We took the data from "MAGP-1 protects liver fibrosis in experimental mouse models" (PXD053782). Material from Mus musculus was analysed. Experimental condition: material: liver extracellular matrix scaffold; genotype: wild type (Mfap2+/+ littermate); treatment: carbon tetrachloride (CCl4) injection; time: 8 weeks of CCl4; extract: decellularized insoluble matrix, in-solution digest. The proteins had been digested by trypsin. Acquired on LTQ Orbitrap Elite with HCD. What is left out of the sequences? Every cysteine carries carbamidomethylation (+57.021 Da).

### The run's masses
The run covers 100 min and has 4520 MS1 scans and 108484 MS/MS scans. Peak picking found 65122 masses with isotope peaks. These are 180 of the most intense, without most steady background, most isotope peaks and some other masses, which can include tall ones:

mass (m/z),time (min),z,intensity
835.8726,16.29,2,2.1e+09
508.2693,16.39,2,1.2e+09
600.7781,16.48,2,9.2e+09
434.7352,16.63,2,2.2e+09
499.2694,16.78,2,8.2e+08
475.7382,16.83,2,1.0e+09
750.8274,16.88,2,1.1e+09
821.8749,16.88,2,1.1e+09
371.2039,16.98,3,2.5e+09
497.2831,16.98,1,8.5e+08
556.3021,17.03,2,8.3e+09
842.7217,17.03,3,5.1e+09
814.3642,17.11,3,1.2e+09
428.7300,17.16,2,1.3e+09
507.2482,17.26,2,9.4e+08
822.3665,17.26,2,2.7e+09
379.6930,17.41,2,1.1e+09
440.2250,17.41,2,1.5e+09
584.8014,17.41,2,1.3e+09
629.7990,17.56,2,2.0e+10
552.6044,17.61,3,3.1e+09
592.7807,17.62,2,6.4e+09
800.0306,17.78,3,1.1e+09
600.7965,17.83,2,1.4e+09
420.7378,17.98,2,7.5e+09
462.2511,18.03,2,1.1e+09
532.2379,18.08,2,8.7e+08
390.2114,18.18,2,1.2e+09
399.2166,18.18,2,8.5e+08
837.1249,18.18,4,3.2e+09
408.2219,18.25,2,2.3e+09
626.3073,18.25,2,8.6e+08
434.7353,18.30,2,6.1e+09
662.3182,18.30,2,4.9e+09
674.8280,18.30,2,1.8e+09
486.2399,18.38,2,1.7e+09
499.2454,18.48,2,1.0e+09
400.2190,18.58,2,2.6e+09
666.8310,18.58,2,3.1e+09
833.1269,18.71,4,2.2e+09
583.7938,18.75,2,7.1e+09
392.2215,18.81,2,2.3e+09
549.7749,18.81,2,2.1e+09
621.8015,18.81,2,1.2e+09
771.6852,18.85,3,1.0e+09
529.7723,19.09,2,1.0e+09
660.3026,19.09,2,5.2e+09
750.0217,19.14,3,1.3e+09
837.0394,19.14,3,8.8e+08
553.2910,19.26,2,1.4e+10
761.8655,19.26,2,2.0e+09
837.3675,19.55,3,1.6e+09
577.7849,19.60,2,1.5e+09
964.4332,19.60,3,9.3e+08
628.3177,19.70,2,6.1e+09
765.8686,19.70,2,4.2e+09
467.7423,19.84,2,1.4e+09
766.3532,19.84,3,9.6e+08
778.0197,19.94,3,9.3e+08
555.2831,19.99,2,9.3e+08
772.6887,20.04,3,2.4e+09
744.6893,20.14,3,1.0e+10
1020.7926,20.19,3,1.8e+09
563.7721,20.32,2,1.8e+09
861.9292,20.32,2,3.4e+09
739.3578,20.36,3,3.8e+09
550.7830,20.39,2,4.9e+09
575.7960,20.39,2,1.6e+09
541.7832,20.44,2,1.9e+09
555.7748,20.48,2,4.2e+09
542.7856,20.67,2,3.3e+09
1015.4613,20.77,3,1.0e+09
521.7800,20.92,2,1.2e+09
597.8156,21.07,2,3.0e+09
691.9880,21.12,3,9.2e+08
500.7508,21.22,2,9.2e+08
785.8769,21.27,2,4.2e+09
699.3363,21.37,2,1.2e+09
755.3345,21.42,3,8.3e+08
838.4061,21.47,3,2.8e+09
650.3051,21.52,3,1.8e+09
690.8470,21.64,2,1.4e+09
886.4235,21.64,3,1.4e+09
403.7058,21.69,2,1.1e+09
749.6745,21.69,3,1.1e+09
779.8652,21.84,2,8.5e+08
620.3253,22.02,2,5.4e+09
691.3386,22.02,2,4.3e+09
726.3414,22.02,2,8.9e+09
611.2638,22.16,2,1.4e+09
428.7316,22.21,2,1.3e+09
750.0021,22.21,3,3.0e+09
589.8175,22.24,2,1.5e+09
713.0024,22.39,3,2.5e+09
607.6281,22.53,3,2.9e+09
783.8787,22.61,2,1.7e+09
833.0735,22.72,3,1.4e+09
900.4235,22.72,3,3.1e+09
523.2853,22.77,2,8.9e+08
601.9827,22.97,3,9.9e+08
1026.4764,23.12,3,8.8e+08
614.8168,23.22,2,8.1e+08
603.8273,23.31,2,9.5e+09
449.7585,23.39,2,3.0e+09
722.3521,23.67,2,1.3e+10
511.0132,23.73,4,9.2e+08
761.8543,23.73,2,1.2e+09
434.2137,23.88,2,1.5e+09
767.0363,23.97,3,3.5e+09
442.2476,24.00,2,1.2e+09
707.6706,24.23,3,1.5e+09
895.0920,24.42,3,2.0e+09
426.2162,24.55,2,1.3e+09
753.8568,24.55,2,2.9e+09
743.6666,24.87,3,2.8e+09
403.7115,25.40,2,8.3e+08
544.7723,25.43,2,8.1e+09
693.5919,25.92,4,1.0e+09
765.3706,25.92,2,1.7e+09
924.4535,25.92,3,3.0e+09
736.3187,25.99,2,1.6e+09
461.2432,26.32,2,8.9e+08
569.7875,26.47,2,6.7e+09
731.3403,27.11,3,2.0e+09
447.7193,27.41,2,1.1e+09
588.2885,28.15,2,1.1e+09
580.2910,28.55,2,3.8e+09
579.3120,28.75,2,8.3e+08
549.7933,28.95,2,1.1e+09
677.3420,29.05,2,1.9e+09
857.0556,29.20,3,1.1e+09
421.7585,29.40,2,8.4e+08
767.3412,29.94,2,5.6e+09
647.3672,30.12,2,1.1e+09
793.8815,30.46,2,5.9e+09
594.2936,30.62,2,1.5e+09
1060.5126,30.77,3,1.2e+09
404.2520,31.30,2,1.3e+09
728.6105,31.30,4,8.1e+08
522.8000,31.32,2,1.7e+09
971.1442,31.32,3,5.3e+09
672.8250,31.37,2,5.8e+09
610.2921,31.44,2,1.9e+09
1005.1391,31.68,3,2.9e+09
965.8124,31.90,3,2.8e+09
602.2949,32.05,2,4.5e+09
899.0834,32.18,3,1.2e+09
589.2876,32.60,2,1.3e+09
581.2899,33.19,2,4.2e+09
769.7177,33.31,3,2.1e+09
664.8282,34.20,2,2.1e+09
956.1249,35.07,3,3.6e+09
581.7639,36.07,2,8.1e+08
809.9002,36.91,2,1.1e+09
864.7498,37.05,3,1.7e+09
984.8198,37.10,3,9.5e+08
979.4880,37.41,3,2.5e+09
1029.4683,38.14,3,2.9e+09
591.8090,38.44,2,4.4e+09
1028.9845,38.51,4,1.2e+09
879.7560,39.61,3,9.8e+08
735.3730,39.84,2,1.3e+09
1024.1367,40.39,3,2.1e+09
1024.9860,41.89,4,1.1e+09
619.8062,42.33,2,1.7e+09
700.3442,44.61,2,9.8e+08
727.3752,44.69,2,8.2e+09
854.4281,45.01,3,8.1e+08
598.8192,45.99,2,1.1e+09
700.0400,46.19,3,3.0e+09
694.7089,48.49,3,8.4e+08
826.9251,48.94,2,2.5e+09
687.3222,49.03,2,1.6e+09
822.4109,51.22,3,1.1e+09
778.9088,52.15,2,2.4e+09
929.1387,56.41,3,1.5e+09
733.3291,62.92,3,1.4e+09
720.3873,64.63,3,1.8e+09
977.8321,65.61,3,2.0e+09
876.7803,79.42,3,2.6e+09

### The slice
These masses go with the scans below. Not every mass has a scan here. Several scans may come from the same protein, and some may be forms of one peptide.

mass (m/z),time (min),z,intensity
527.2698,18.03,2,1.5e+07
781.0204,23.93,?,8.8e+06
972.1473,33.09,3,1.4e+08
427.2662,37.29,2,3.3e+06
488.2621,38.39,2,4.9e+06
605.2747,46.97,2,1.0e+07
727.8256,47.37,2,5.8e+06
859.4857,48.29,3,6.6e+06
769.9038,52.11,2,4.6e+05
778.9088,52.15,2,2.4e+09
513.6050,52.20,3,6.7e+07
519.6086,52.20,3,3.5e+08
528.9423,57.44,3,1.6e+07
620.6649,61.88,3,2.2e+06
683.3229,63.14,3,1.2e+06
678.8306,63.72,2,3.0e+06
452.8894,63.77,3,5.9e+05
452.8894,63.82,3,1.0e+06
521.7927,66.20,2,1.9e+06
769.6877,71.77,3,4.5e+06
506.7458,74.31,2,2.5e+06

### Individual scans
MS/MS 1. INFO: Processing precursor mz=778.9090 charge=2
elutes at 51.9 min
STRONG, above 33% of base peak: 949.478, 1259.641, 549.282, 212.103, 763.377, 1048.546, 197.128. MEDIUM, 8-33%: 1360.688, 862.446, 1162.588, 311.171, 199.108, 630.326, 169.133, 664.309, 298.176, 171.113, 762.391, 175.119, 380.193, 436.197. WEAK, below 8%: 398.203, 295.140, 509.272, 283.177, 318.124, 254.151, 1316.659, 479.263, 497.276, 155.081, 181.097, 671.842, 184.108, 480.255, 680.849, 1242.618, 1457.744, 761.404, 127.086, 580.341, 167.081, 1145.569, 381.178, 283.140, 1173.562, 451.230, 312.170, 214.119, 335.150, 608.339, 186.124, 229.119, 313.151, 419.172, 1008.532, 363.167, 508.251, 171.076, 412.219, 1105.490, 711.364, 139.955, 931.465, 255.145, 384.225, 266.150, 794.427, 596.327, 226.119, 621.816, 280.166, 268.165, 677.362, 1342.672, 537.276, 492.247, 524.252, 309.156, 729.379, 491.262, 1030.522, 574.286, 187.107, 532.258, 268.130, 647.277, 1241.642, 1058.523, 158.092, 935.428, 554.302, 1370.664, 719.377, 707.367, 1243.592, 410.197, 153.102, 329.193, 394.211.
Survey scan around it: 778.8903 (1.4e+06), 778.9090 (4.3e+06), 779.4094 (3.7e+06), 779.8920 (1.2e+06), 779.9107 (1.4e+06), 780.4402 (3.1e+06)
Suggested sequence: VPTPNVSVVDLTCR, almost certain
From: Glyceraldehyde-3-phosphate dehydrogenase (Gapdh, P16858) (or a close relative)
Interpreted peaks: 949.48 = y8, 1259.64 = y11, 549.28 = y4, 212.10 = int(PN), 763.38 = y6, 1048.55 = y9, 197.13 = b2, 1360.69 = y12, 862.45 = y7, 1162.59 = y10, 311.17 = int(PNV), 199.11 = int(PT), 630.33 = y11++, 169.13 = a2, 664.31 = y5, 298.18 = b3, 171.11 = int(PT-CO), 175.12 = y1, 436.20 = y3, 398.20 = int(PNVS), 295.14 = int(TPN-H2O), 509.27 = b5, 318.12 = y2-NH3, 497.28 = int(PNVSV), 181.10 = int(PT-H2O), 671.84 = y12-H2O++, 184.11 = int(PN-CO), 680.85 = y12++, 1242.62 = y11-NH3, 1457.74 = y13, 1145.57 = y10-NH3, 214.12 = int(NV), 335.15 = y2, 608.34 = b6, 186.12 = int(NV-CO), 229.12 = int(DL), 313.15 = int(TPN), 419.17 = y3-NH3, 1008.53 = b10, 412.22 = int(TPNV), 931.47 = y8-H2O, 621.82 = y11-NH3++, 280.17 = b3-H2O, 677.36 = b7-H2O, 1342.67 = y12-H2O, 492.25 = b5-NH3, 729.38 = y13++, 491.26 = b5-H2O, 187.11 = int(VS), 532.26 = y4-NH3, 647.28 = y5-NH3, 1241.64 = y11-H2O, 158.09 = y1-NH3

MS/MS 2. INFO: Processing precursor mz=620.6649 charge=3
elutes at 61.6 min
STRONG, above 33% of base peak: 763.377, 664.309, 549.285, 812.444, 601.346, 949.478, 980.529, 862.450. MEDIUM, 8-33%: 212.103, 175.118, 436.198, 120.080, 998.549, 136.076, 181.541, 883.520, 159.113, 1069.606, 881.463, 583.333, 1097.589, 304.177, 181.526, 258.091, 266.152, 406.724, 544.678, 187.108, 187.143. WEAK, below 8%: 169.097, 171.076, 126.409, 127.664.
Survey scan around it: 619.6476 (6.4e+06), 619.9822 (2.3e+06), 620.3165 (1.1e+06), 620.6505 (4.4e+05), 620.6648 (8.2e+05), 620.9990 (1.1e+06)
Relative to scan 1, this peptide measures about 303.17 Da heavier. Recurring here: scan 1's y1, y3, y4, y5, y6, y7 and y8. Moved by the same mass: that scan's b3 to 601.35 (b5 here), b5 to 812.44 (b7 here).
Suggested sequence: FRVPTPNVSVVDLTCR, almost certain
From: Glyceraldehyde-3-phosphate dehydrogenase (Gapdh, P16858) (or a close relative)
Interpreted peaks: 763.38 = y6, 664.31 = y5, 549.29 = y4, 812.44 = b7, 601.35 = b5, 949.48 = y8, 980.53 = b9-H2O, 862.45 = y7, 212.10 = int(PN), 175.12 = y1, 436.20 = y3, 120.08 = imm F, 998.55 = b9, 159.11 = int(VS-CO), 583.33 = b5-H2O, 304.18 = b2, 406.72 = b7++, 187.11 = int(VS), 169.10 = int(VS-H2O)

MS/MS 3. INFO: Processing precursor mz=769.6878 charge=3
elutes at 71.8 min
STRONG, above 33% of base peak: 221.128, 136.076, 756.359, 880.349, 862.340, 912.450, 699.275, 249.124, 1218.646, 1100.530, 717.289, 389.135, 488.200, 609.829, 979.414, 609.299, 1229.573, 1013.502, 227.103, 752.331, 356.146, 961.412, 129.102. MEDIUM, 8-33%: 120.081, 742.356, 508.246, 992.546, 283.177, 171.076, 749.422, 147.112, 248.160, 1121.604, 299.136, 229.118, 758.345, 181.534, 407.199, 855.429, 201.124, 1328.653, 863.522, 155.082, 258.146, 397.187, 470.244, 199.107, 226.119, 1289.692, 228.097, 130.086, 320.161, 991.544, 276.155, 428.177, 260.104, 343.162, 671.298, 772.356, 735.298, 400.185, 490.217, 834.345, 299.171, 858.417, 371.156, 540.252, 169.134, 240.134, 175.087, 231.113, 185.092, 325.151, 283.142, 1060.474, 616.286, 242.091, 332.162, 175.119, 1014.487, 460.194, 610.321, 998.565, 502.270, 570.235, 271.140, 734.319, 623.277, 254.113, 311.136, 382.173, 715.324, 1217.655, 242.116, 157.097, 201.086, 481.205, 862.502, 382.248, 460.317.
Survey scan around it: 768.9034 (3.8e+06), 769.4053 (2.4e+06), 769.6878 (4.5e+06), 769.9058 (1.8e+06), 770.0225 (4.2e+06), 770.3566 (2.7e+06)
Suggested sequence: W(ox)GEAGAEYVVESTGVFTTMEK, more likely than not
From: Glyceraldehyde-3-phosphate dehydrogenase (Gapdh, P16858), if the peptide is right
Interpreted peaks: 136.08 = imm Y, 756.36 = y6, 880.35 = b8, 862.34 = b8-H2O, 912.45 = y8, 699.28 = b7-H2O, 1100.53 = y10, 717.29 = b7, 979.41 = b9, 609.30 = y5, 1229.57 = y11, 1013.50 = y9, 961.41 = b9-H2O, 129.10 = y1-H2O, 120.08 = imm F, 508.25 = y4, 147.11 = y1, 407.20 = y3, 855.43 = y7, 1328.65 = y12, 258.15 = y2-H2O, 130.09 = y1-NH3, 276.16 = y2, 260.10 = b2, 175.09 = a1, 1060.47 = b10-H2O, 242.09 = b2-H2O, 570.24 = b6-H2O

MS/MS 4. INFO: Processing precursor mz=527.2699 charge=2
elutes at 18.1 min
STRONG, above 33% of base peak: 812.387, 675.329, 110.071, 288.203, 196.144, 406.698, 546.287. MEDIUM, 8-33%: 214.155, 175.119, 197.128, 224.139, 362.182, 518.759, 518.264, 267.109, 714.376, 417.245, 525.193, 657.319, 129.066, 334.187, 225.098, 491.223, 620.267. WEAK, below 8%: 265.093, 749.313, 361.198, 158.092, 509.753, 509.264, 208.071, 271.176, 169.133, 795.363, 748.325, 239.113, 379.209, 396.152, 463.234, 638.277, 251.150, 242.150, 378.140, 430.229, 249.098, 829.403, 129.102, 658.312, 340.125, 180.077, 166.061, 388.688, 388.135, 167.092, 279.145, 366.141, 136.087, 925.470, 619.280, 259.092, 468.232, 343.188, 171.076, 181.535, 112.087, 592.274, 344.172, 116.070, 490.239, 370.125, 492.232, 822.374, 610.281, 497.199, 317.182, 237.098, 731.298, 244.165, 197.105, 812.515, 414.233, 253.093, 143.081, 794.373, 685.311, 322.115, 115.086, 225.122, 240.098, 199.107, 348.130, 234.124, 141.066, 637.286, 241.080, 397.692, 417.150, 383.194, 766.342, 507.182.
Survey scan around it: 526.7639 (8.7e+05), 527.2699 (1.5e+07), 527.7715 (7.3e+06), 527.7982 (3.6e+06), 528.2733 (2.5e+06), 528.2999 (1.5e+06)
Suggested sequence: QIHEEEIR, almost certain
From: Keratin, type II cytoskeletal 8 (Krt8, P11679) (or a close relative)
Interpreted peaks: 812.39 = y6, 675.33 = y5, 110.07 = imm H, 288.20 = y2, 406.70 = y6++, 546.29 = y4, 214.16 = a2, 175.12 = y1, 224.14 = b2-H2O, 362.18 = b3-NH3, 518.76 = precursor-NH3++, 518.26 = precursor-H2O++, 267.11 = int(HE), 417.25 = y3, 525.19 = int(HEEE), 657.32 = y5-H2O, 491.22 = b4-NH3, 620.27 = b5-NH3, 749.31 = b6-NH3, 361.20 = b3-H2O, 158.09 = y1-NH3, 271.18 = y2-NH3, 795.36 = y6-NH3, 748.33 = b6-H2O, 239.11 = int(HE-CO), 379.21 = b3, 396.15 = int(HEE), 251.15 = int(IH), 242.15 = b2, 378.14 = int(HEE-H2O), 249.10 = int(HE-H2O), 388.14 = int(EEE), 925.47 = y7, 619.28 = b5-H2O, 259.09 = int(EE), 112.09 = imm R-NH3, 490.24 = b4-H2O, 370.13 = int(EEE-H2O), 794.37 = y6-H2O, 225.12 = b2-NH3, 241.08 = int(EE-H2O), 397.69 = y6-H2O++, 766.34 = b6

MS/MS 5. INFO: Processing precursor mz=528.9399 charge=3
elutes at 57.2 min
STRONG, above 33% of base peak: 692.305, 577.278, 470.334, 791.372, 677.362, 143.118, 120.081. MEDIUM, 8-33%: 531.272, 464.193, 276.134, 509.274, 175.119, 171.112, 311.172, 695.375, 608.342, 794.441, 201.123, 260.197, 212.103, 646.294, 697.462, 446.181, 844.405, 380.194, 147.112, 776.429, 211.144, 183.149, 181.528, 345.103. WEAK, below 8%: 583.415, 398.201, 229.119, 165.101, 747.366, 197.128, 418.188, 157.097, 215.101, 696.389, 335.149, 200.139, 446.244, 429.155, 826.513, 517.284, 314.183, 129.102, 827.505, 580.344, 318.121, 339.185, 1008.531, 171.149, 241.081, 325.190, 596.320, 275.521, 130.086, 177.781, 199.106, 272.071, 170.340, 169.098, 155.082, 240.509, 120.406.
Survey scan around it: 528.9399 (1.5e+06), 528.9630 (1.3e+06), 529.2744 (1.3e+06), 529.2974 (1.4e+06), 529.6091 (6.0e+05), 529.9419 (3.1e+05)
Against scan 1, this peptide measures about 27.99 Da heavier. Shared peaks include scan 1's b2, b5, b6, b10, y1 and y2. Moved by the same mass: scan 1's y3 to 464.19, y4 to 577.28, y5 to 692.31, y6 to 791.37.
Suggested sequence: VPTPNVSVVDLT(fo)CR, highly likely
From: Glyceraldehyde-3-phosphate dehydrogenase (Gapdh, P16858) (or a close relative)
Interpreted peaks: 692.31 = y5, 577.28 = y4, 791.37 = y6, 677.36 = b7-H2O, 464.19 = y3, 509.27 = b5, 175.12 = y1, 171.11 = int(PT-CO), 311.17 = int(PNV), 695.38 = b7, 608.34 = b6, 794.44 = b8, 201.12 = int(DL-CO), 212.10 = int(PN), 446.18 = y3-H2O, 776.43 = b8-H2O, 398.20 = int(PNVS), 229.12 = int(DL), 197.13 = b2, 215.10 = int(VD), 335.15 = y2, 580.34 = a6, 318.12 = y2-NH3, 1008.53 = b10, 199.11 = int(PT)

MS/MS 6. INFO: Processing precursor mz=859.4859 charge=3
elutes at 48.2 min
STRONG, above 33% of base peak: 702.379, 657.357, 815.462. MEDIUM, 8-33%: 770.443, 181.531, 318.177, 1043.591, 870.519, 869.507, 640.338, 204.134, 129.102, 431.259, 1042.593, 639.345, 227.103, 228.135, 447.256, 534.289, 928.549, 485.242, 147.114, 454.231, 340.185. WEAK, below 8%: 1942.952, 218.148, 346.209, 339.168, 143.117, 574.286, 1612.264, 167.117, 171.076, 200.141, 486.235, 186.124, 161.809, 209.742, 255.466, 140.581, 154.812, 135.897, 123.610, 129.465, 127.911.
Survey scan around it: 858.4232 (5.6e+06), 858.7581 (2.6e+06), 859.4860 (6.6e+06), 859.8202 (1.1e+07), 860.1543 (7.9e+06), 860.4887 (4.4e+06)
Suggested sequence: GAAQN(deam)IIPASTGAAKAVGKVIPELNGK, more likely than not or GAAQ(deam)NIIPASTGAAKAVGKVIPELNGK, less likely
From: Glyceraldehyde-3-phosphate dehydrogenase (Gapdh, P16858)
Interpreted peaks, assuming the first: 657.36 = y6, 770.44 = y7, 318.18 = y3, 870.52 = y18++, 869.51 = y8, 640.34 = y6-NH3, 204.13 = y2, 129.10 = y1-H2O, 431.26 = y4, 639.35 = y6-H2O, 228.14 = int(AVG), 147.11 = y1, 454.23 = int(PELN), 340.19 = int(IPE), 186.12 = y2-H2O

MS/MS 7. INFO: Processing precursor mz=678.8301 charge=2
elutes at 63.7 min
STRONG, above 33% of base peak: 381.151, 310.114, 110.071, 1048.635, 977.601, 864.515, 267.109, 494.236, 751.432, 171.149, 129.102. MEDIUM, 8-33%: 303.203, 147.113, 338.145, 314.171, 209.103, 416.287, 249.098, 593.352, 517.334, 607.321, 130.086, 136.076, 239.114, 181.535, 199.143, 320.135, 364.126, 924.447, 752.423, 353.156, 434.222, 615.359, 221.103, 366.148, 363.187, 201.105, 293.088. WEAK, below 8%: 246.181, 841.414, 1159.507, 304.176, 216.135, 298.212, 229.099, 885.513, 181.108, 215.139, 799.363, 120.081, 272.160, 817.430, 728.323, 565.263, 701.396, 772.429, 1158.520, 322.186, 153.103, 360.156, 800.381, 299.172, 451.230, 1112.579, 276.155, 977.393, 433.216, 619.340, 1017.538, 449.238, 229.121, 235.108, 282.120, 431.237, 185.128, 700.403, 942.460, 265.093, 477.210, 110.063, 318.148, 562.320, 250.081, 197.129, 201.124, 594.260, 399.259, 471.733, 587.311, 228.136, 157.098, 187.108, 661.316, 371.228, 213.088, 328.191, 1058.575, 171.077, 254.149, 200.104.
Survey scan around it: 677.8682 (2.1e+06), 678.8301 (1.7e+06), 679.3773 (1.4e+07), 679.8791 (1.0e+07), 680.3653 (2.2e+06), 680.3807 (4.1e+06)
Suggested sequence: VVDLMAYMASKE, highly likely
From: Glyceraldehyde-3-phosphate dehydrogenase (Gapdh, P16858)
Interpreted peaks: 171.15 = a2, 314.17 = b3, 136.08 = imm Y, 199.14 = b2, 434.22 = y4, 363.19 = y3, 799.36 = y7, 728.32 = y6, 565.26 = y5, 1158.52 = y10, 276.16 = y2

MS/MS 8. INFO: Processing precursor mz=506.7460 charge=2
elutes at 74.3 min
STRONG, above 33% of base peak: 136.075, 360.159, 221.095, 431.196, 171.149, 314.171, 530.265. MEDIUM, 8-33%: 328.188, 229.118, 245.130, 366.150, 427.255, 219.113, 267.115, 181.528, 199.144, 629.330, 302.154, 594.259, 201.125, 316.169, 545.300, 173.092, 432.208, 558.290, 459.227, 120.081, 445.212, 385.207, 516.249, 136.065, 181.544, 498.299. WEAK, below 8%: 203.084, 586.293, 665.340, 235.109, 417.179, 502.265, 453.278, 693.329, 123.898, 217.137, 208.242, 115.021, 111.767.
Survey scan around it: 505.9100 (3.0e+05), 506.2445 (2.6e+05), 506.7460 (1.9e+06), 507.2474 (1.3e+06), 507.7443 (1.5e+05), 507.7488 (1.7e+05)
Relative to scan 7, this peptide measures about 344.17 Da lighter. Shared peaks include scan 7's b2 and b3. Moved by the same mass: scan 7's y5 to 221.10 (y2 here).
Suggested sequence: VVDLMAYMA, almost certain
From: Glyceraldehyde-3-phosphate dehydrogenase (Gapdh, P16858)
Interpreted peaks: 136.08 = imm Y, 360.16 = int(DLM), 221.10 = y2, 431.20 = int(DLMA), 171.15 = a2, 314.17 = b3, 328.19 = int(VDL), 366.15 = y3-H2O, 427.26 = b4, 199.14 = b2, 629.33 = b6, 316.17 = int(LMA), 558.29 = b5, 459.23 = int(VDLM), 203.08 = y2-H2O

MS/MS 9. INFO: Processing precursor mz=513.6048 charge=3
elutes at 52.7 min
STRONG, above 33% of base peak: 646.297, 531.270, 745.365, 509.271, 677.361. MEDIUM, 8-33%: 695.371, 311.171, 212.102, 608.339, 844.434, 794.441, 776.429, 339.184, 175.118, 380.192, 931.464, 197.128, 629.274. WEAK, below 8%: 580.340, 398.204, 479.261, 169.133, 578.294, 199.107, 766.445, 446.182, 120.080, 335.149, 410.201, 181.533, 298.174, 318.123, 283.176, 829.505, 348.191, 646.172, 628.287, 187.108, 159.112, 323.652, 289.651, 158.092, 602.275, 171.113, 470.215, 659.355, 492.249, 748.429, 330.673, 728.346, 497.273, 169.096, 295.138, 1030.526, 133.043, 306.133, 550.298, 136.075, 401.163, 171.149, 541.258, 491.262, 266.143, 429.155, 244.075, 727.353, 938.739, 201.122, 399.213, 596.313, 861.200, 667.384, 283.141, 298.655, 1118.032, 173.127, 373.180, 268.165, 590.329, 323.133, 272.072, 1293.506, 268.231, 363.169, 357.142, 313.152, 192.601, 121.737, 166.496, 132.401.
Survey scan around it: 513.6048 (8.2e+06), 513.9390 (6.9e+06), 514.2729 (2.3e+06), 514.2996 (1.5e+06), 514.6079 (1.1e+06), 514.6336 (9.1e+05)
Relative to scan 1, the neutral mass is about 18.01 Da lighter. Shared peaks include scan 1's b2, b3, b5, b6, y1 and y2. Moved by the same mass: scan 1's y4 to 531.27, y5 to 646.30, y6 to 745.37, y7 to 844.43, y8 to 931.46.
Suggested sequence: VPTPNVSVVDLT(-h2o)CR, highly likely
From: Glyceraldehyde-3-phosphate dehydrogenase (Gapdh, P16858) (or a close relative)
Interpreted peaks: 646.30 = y5, 531.27 = y4, 745.37 = y6, 509.27 = b5, 677.36 = b7-H2O, 695.37 = b7, 311.17 = int(PNV), 212.10 = int(PN), 608.34 = b6, 844.43 = y7, 794.44 = b8, 776.43 = b8-H2O, 175.12 = y1, 931.46 = y8, 197.13 = b2, 629.27 = y5-NH3, 580.34 = a6, 398.20 = int(PNVS), 169.13 = a2, 199.11 = int(PT), 766.45 = a8, 335.15 = y2, 410.20 = int(PTPN), 298.17 = b3, 318.12 = y2-NH3, 628.29 = y5-H2O, 187.11 = int(VS), 159.11 = int(VS-CO), 323.65 = y5++, 158.09 = y1-NH3, 171.11 = int(PT-CO), 492.25 = b5-NH3, 497.27 = int(PNVSV), 169.10 = int(VS-H2O), 295.14 = int(TPN-H2O), 1030.53 = y9, 133.04 = imm C(cam), 401.16 = y3-NH3, 491.26 = b5-H2O, 244.08 = int(T(-h2o)C), 727.35 = y6-H2O, 590.33 = b6-H2O, 313.15 = int(TPN)

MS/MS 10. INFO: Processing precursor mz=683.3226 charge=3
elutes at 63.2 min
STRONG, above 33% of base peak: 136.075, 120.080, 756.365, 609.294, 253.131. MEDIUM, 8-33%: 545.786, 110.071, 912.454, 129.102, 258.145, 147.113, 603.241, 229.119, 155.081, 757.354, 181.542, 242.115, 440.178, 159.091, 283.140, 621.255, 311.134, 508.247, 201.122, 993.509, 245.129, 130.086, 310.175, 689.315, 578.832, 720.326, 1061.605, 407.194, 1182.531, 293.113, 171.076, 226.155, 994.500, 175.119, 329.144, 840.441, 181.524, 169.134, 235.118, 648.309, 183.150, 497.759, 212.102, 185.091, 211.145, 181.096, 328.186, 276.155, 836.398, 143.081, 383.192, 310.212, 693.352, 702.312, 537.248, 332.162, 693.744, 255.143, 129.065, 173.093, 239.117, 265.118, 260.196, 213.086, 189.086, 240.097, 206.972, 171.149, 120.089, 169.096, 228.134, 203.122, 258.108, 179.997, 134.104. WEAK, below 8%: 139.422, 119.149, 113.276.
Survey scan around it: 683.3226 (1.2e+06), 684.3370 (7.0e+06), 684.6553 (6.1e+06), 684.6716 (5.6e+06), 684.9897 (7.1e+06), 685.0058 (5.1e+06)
Suggested sequence: EAGAEYVVESTGVFTTMEK, almost certain
From: Glyceraldehyde-3-phosphate dehydrogenase (Gapdh, P16858)
Interpreted peaks: 136.08 = imm Y, 120.08 = imm F, 756.37 = y6, 609.29 = y5, 912.45 = y8, 129.10 = y1-H2O, 258.15 = y2-H2O, 147.11 = y1, 603.24 = b6-H2O, 440.18 = b5-H2O, 621.26 = b6, 311.13 = b4-H2O, 508.25 = y4, 130.09 = y1-NH3, 310.18 = int(VVE-H2O), 720.33 = b7, 407.19 = y3, 329.14 = b4, 328.19 = int(VVE), 276.16 = y2, 702.31 = b7-H2O, 173.09 = a2, 240.10 = b3-H2O, 258.11 = b3

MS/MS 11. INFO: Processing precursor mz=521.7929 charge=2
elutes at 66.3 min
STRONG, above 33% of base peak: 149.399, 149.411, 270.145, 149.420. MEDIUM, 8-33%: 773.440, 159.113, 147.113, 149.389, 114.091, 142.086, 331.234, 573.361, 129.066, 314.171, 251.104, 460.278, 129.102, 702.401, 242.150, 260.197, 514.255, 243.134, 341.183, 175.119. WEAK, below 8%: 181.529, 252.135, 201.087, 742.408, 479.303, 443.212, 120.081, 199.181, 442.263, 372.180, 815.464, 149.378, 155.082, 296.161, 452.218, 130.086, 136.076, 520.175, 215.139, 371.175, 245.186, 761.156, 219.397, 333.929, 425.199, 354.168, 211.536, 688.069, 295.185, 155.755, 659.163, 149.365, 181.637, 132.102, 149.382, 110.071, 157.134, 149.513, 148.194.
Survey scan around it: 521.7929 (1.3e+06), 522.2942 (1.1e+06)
Suggested sequence: (fo)-LQAEIEALK, highly likely
From: Keratin, type II cytoskeletal 8 (Krt8, P11679) (or a close relative)
Interpreted peaks: 270.15 = b2, 773.44 = y7, 147.11 = y1, 114.09 = a1, 142.09 = b1, 331.23 = y3, 573.36 = y5, 314.17 = int(AEI), 460.28 = y4, 129.10 = y1-H2O, 702.40 = y6, 242.15 = a2, 260.20 = y2, 341.18 = b3, 252.14 = b2-H2O, 443.21 = int(AEIE), 442.26 = y4-H2O, 296.16 = int(AEI-H2O), 452.22 = b4-H2O, 130.09 = y1-NH3

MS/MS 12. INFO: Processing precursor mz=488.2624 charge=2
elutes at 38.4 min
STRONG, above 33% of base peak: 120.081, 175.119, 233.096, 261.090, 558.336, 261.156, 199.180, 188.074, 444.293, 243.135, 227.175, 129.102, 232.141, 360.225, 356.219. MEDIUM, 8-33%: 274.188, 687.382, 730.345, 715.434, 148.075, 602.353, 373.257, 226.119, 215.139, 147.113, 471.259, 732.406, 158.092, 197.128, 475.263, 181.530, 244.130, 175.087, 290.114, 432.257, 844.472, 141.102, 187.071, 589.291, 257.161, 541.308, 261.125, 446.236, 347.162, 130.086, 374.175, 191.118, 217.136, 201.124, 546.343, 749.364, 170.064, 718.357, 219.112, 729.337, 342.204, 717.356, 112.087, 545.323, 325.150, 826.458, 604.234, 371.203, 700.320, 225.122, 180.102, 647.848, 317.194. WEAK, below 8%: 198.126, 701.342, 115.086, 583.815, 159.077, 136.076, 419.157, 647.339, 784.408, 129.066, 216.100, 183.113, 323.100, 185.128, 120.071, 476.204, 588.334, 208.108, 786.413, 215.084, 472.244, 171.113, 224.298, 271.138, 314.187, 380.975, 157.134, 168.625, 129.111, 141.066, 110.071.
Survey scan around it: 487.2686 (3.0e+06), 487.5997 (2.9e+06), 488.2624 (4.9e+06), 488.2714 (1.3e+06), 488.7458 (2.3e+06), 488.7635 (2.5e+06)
Suggested sequence: MELLEVNK, almost certain
From: TNFAIP3-interacting protein 1 (Tnip1, Q9WUU8)
Interpreted peaks: 233.10 = a2, 261.09 = b2, 261.16 = y2, 129.10 = y1-H2O, 360.23 = y3, 356.22 = int(ELL), 715.43 = y6, 602.35 = y5, 147.11 = y1, 471.26 = y4-H2O, 244.13 = y2-NH3, 844.47 = y7, 130.09 = y1-NH3, 374.18 = b3, 342.20 = int(LEV), 826.46 = y7-H2O, 472.24 = y4-NH3

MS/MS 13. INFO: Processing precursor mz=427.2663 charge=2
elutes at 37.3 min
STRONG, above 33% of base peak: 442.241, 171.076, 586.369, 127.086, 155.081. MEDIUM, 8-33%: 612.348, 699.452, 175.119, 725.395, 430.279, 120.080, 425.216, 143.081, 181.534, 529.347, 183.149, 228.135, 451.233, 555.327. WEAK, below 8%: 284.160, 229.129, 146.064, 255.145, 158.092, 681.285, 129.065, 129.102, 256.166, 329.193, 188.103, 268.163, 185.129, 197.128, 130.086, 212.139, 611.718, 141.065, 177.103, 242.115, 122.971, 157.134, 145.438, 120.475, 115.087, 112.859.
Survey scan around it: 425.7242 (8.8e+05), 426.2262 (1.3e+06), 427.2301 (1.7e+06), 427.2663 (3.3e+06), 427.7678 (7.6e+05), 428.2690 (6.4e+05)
Suggested sequence: GPLGVALAR, almost certain
From: Inactive phospholipase C-like protein 2 (Plcl2, Q8K394)
Interpreted peaks: 586.37 = y6, 127.09 = a2, 155.08 = b2, 699.45 = y7, 175.12 = y1, 430.28 = y4, 529.35 = y5, 228.14 = int(GVA), 229.13 = y2-NH3, 158.09 = y1-NH3, 256.17 = int(ALA), 268.16 = b3

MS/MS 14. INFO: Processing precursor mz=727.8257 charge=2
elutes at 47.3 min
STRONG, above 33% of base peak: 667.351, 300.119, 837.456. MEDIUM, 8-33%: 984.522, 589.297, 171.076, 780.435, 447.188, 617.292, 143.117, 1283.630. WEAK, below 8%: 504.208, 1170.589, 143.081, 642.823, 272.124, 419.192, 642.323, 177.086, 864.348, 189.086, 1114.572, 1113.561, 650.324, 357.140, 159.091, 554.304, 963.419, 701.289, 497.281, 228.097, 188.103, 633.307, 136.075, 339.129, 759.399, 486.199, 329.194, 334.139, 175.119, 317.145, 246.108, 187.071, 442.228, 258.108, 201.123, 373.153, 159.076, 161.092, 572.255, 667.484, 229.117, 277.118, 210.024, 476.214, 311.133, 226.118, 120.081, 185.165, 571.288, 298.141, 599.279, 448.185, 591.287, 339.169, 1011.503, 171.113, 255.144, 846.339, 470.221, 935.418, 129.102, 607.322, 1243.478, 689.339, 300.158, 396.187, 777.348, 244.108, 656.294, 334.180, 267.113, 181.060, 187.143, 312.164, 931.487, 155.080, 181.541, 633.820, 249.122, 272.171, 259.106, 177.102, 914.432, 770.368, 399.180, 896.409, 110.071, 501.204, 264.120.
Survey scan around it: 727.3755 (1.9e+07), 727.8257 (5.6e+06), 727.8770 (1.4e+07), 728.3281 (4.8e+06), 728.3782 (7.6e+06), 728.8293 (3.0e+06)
Suggested sequence: WGEAGAEYVVESTG, highly likely
From: Glyceraldehyde-3-phosphate dehydrogenase (Gapdh, P16858)
Interpreted peaks: 177.09 = y2, 864.35 = b8, 159.09 = imm W, 963.42 = b9, 701.29 = b7, 136.08 = imm Y, 246.11 = y3-H2O, 373.15 = b3, 159.08 = y2-H2O, 572.26 = b6, 591.29 = y6, 846.34 = b8-H2O, 244.11 = b2, 501.20 = b5, 264.12 = y3

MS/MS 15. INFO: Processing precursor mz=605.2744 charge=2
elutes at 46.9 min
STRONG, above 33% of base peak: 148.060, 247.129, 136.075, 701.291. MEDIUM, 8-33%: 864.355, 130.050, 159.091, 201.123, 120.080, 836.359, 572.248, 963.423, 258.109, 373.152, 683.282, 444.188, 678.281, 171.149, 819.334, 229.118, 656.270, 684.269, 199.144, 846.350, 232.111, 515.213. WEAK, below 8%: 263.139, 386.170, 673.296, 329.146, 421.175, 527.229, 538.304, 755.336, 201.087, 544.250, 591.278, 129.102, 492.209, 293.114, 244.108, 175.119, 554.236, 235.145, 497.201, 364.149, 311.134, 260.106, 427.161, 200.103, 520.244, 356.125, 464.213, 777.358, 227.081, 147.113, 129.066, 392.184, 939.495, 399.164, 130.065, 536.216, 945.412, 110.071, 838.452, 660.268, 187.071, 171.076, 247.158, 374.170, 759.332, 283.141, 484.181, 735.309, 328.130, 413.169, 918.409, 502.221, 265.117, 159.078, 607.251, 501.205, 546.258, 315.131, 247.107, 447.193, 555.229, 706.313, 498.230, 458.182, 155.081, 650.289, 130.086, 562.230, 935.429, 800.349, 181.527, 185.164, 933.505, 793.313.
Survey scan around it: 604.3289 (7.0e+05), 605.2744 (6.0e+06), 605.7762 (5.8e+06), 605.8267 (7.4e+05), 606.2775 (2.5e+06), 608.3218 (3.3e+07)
Against scan 14, the neutral mass is about 245.10 Da lighter. The peaks in common include that scan's b2, b3, b5, b6, b7, b8 and b9.
Suggested sequence: WGEAGAEYVVE, almost certain
From: Glyceraldehyde-3-phosphate dehydrogenase (Gapdh, P16858)
Interpreted peaks: 148.06 = y1, 247.13 = y2, 136.08 = imm Y, 701.29 = b7, 864.36 = b8, 130.05 = y1-H2O, 159.09 = imm W, 836.36 = a8, 572.25 = b6, 963.42 = b9, 258.11 = int(GEA), 373.15 = b3, 683.28 = b7-H2O, 444.19 = b4, 171.15 = int(VV-CO), 229.12 = y2-H2O, 199.14 = int(VV), 846.35 = b8-H2O, 263.14 = int(YV), 673.30 = a7, 329.15 = int(EAGA), 421.18 = int(GAEY), 201.09 = int(EA), 544.25 = a6, 293.11 = int(EY), 244.11 = b2, 554.24 = b6-H2O, 235.15 = int(YV-CO), 364.15 = int(AEY), 200.10 = int(AGA), 129.07 = int(AG), 392.18 = int(EYV), 945.41 = b9-H2O, 187.07 = int(GE), 374.17 = int(EYV-H2O), 265.12 = int(EY-CO), 159.08 = int(GE-CO), 501.21 = b5, 315.13 = int(GEAG), 935.43 = a9

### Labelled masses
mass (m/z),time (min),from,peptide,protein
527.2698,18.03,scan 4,QIHEEEIR,Krt8 (or a close relative)
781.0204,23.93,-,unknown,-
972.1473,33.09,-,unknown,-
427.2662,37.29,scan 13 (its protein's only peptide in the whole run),GPLGVALAR,Plcl2 (rests on one peptide)
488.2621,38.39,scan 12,MELLEVNK,Tnip1
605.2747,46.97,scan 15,WGEAGAEYVVE,Gapdh
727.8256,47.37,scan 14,WGEAGAEYVVESTG,Gapdh
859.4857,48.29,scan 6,GAAQN(deam)IIPASTGAAKAVGKVIPELNGK (uncertain),Gapdh
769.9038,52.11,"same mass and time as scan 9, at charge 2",VPTPNVSVVDLT(-h2o)CR,Gapdh (or a close relative)
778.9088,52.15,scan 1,VPTPNVSVVDLTCR,Gapdh (or a close relative)
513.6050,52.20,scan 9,VPTPNVSVVDLT(-h2o)CR,Gapdh (or a close relative)
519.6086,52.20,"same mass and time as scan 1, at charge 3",VPTPNVSVVDLTCR,Gapdh (or a close relative)
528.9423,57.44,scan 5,VPTPNVSVVDLT(fo)CR,Gapdh (or a close relative)
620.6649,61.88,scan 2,FRVPTPNVSVVDLTCR,Gapdh (or a close relative)
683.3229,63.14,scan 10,EAGAEYVVESTGVFTTMEK,Gapdh
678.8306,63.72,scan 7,VVDLMAYMASKE,Gapdh
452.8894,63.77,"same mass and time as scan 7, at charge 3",VVDLMAYMASKE,Gapdh
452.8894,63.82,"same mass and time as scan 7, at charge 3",VVDLMAYMASKE,Gapdh
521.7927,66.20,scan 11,(fo)-LQAEIEALK,Krt8 (or a close relative)
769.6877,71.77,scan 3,W(ox)GEAGAEYVVESTGVFTTMEK (uncertain),"Gapdh, if the peptide is right"
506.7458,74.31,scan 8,VVDLMAYMA,Gapdh

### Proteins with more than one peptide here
- Scans 1, 2, 5, 6, 7, 8, 9, 10, 14 and 15: 8 peptides of Glyceraldehyde-3-phosphate dehydrogenase (Gapdh, P16858). These scans cover residues 85-105, 199-225, 231-246 and 322-333 of its 333 residues. 2 of the peptides could also come from a close relative. Scan 3 may belong here too.
- Scans 4 and 11: 2 peptides of Keratin, type II cytoskeletal 8 (Krt8, P11679). These scans cover residues 232-239 and 323-331 of its 490 residues.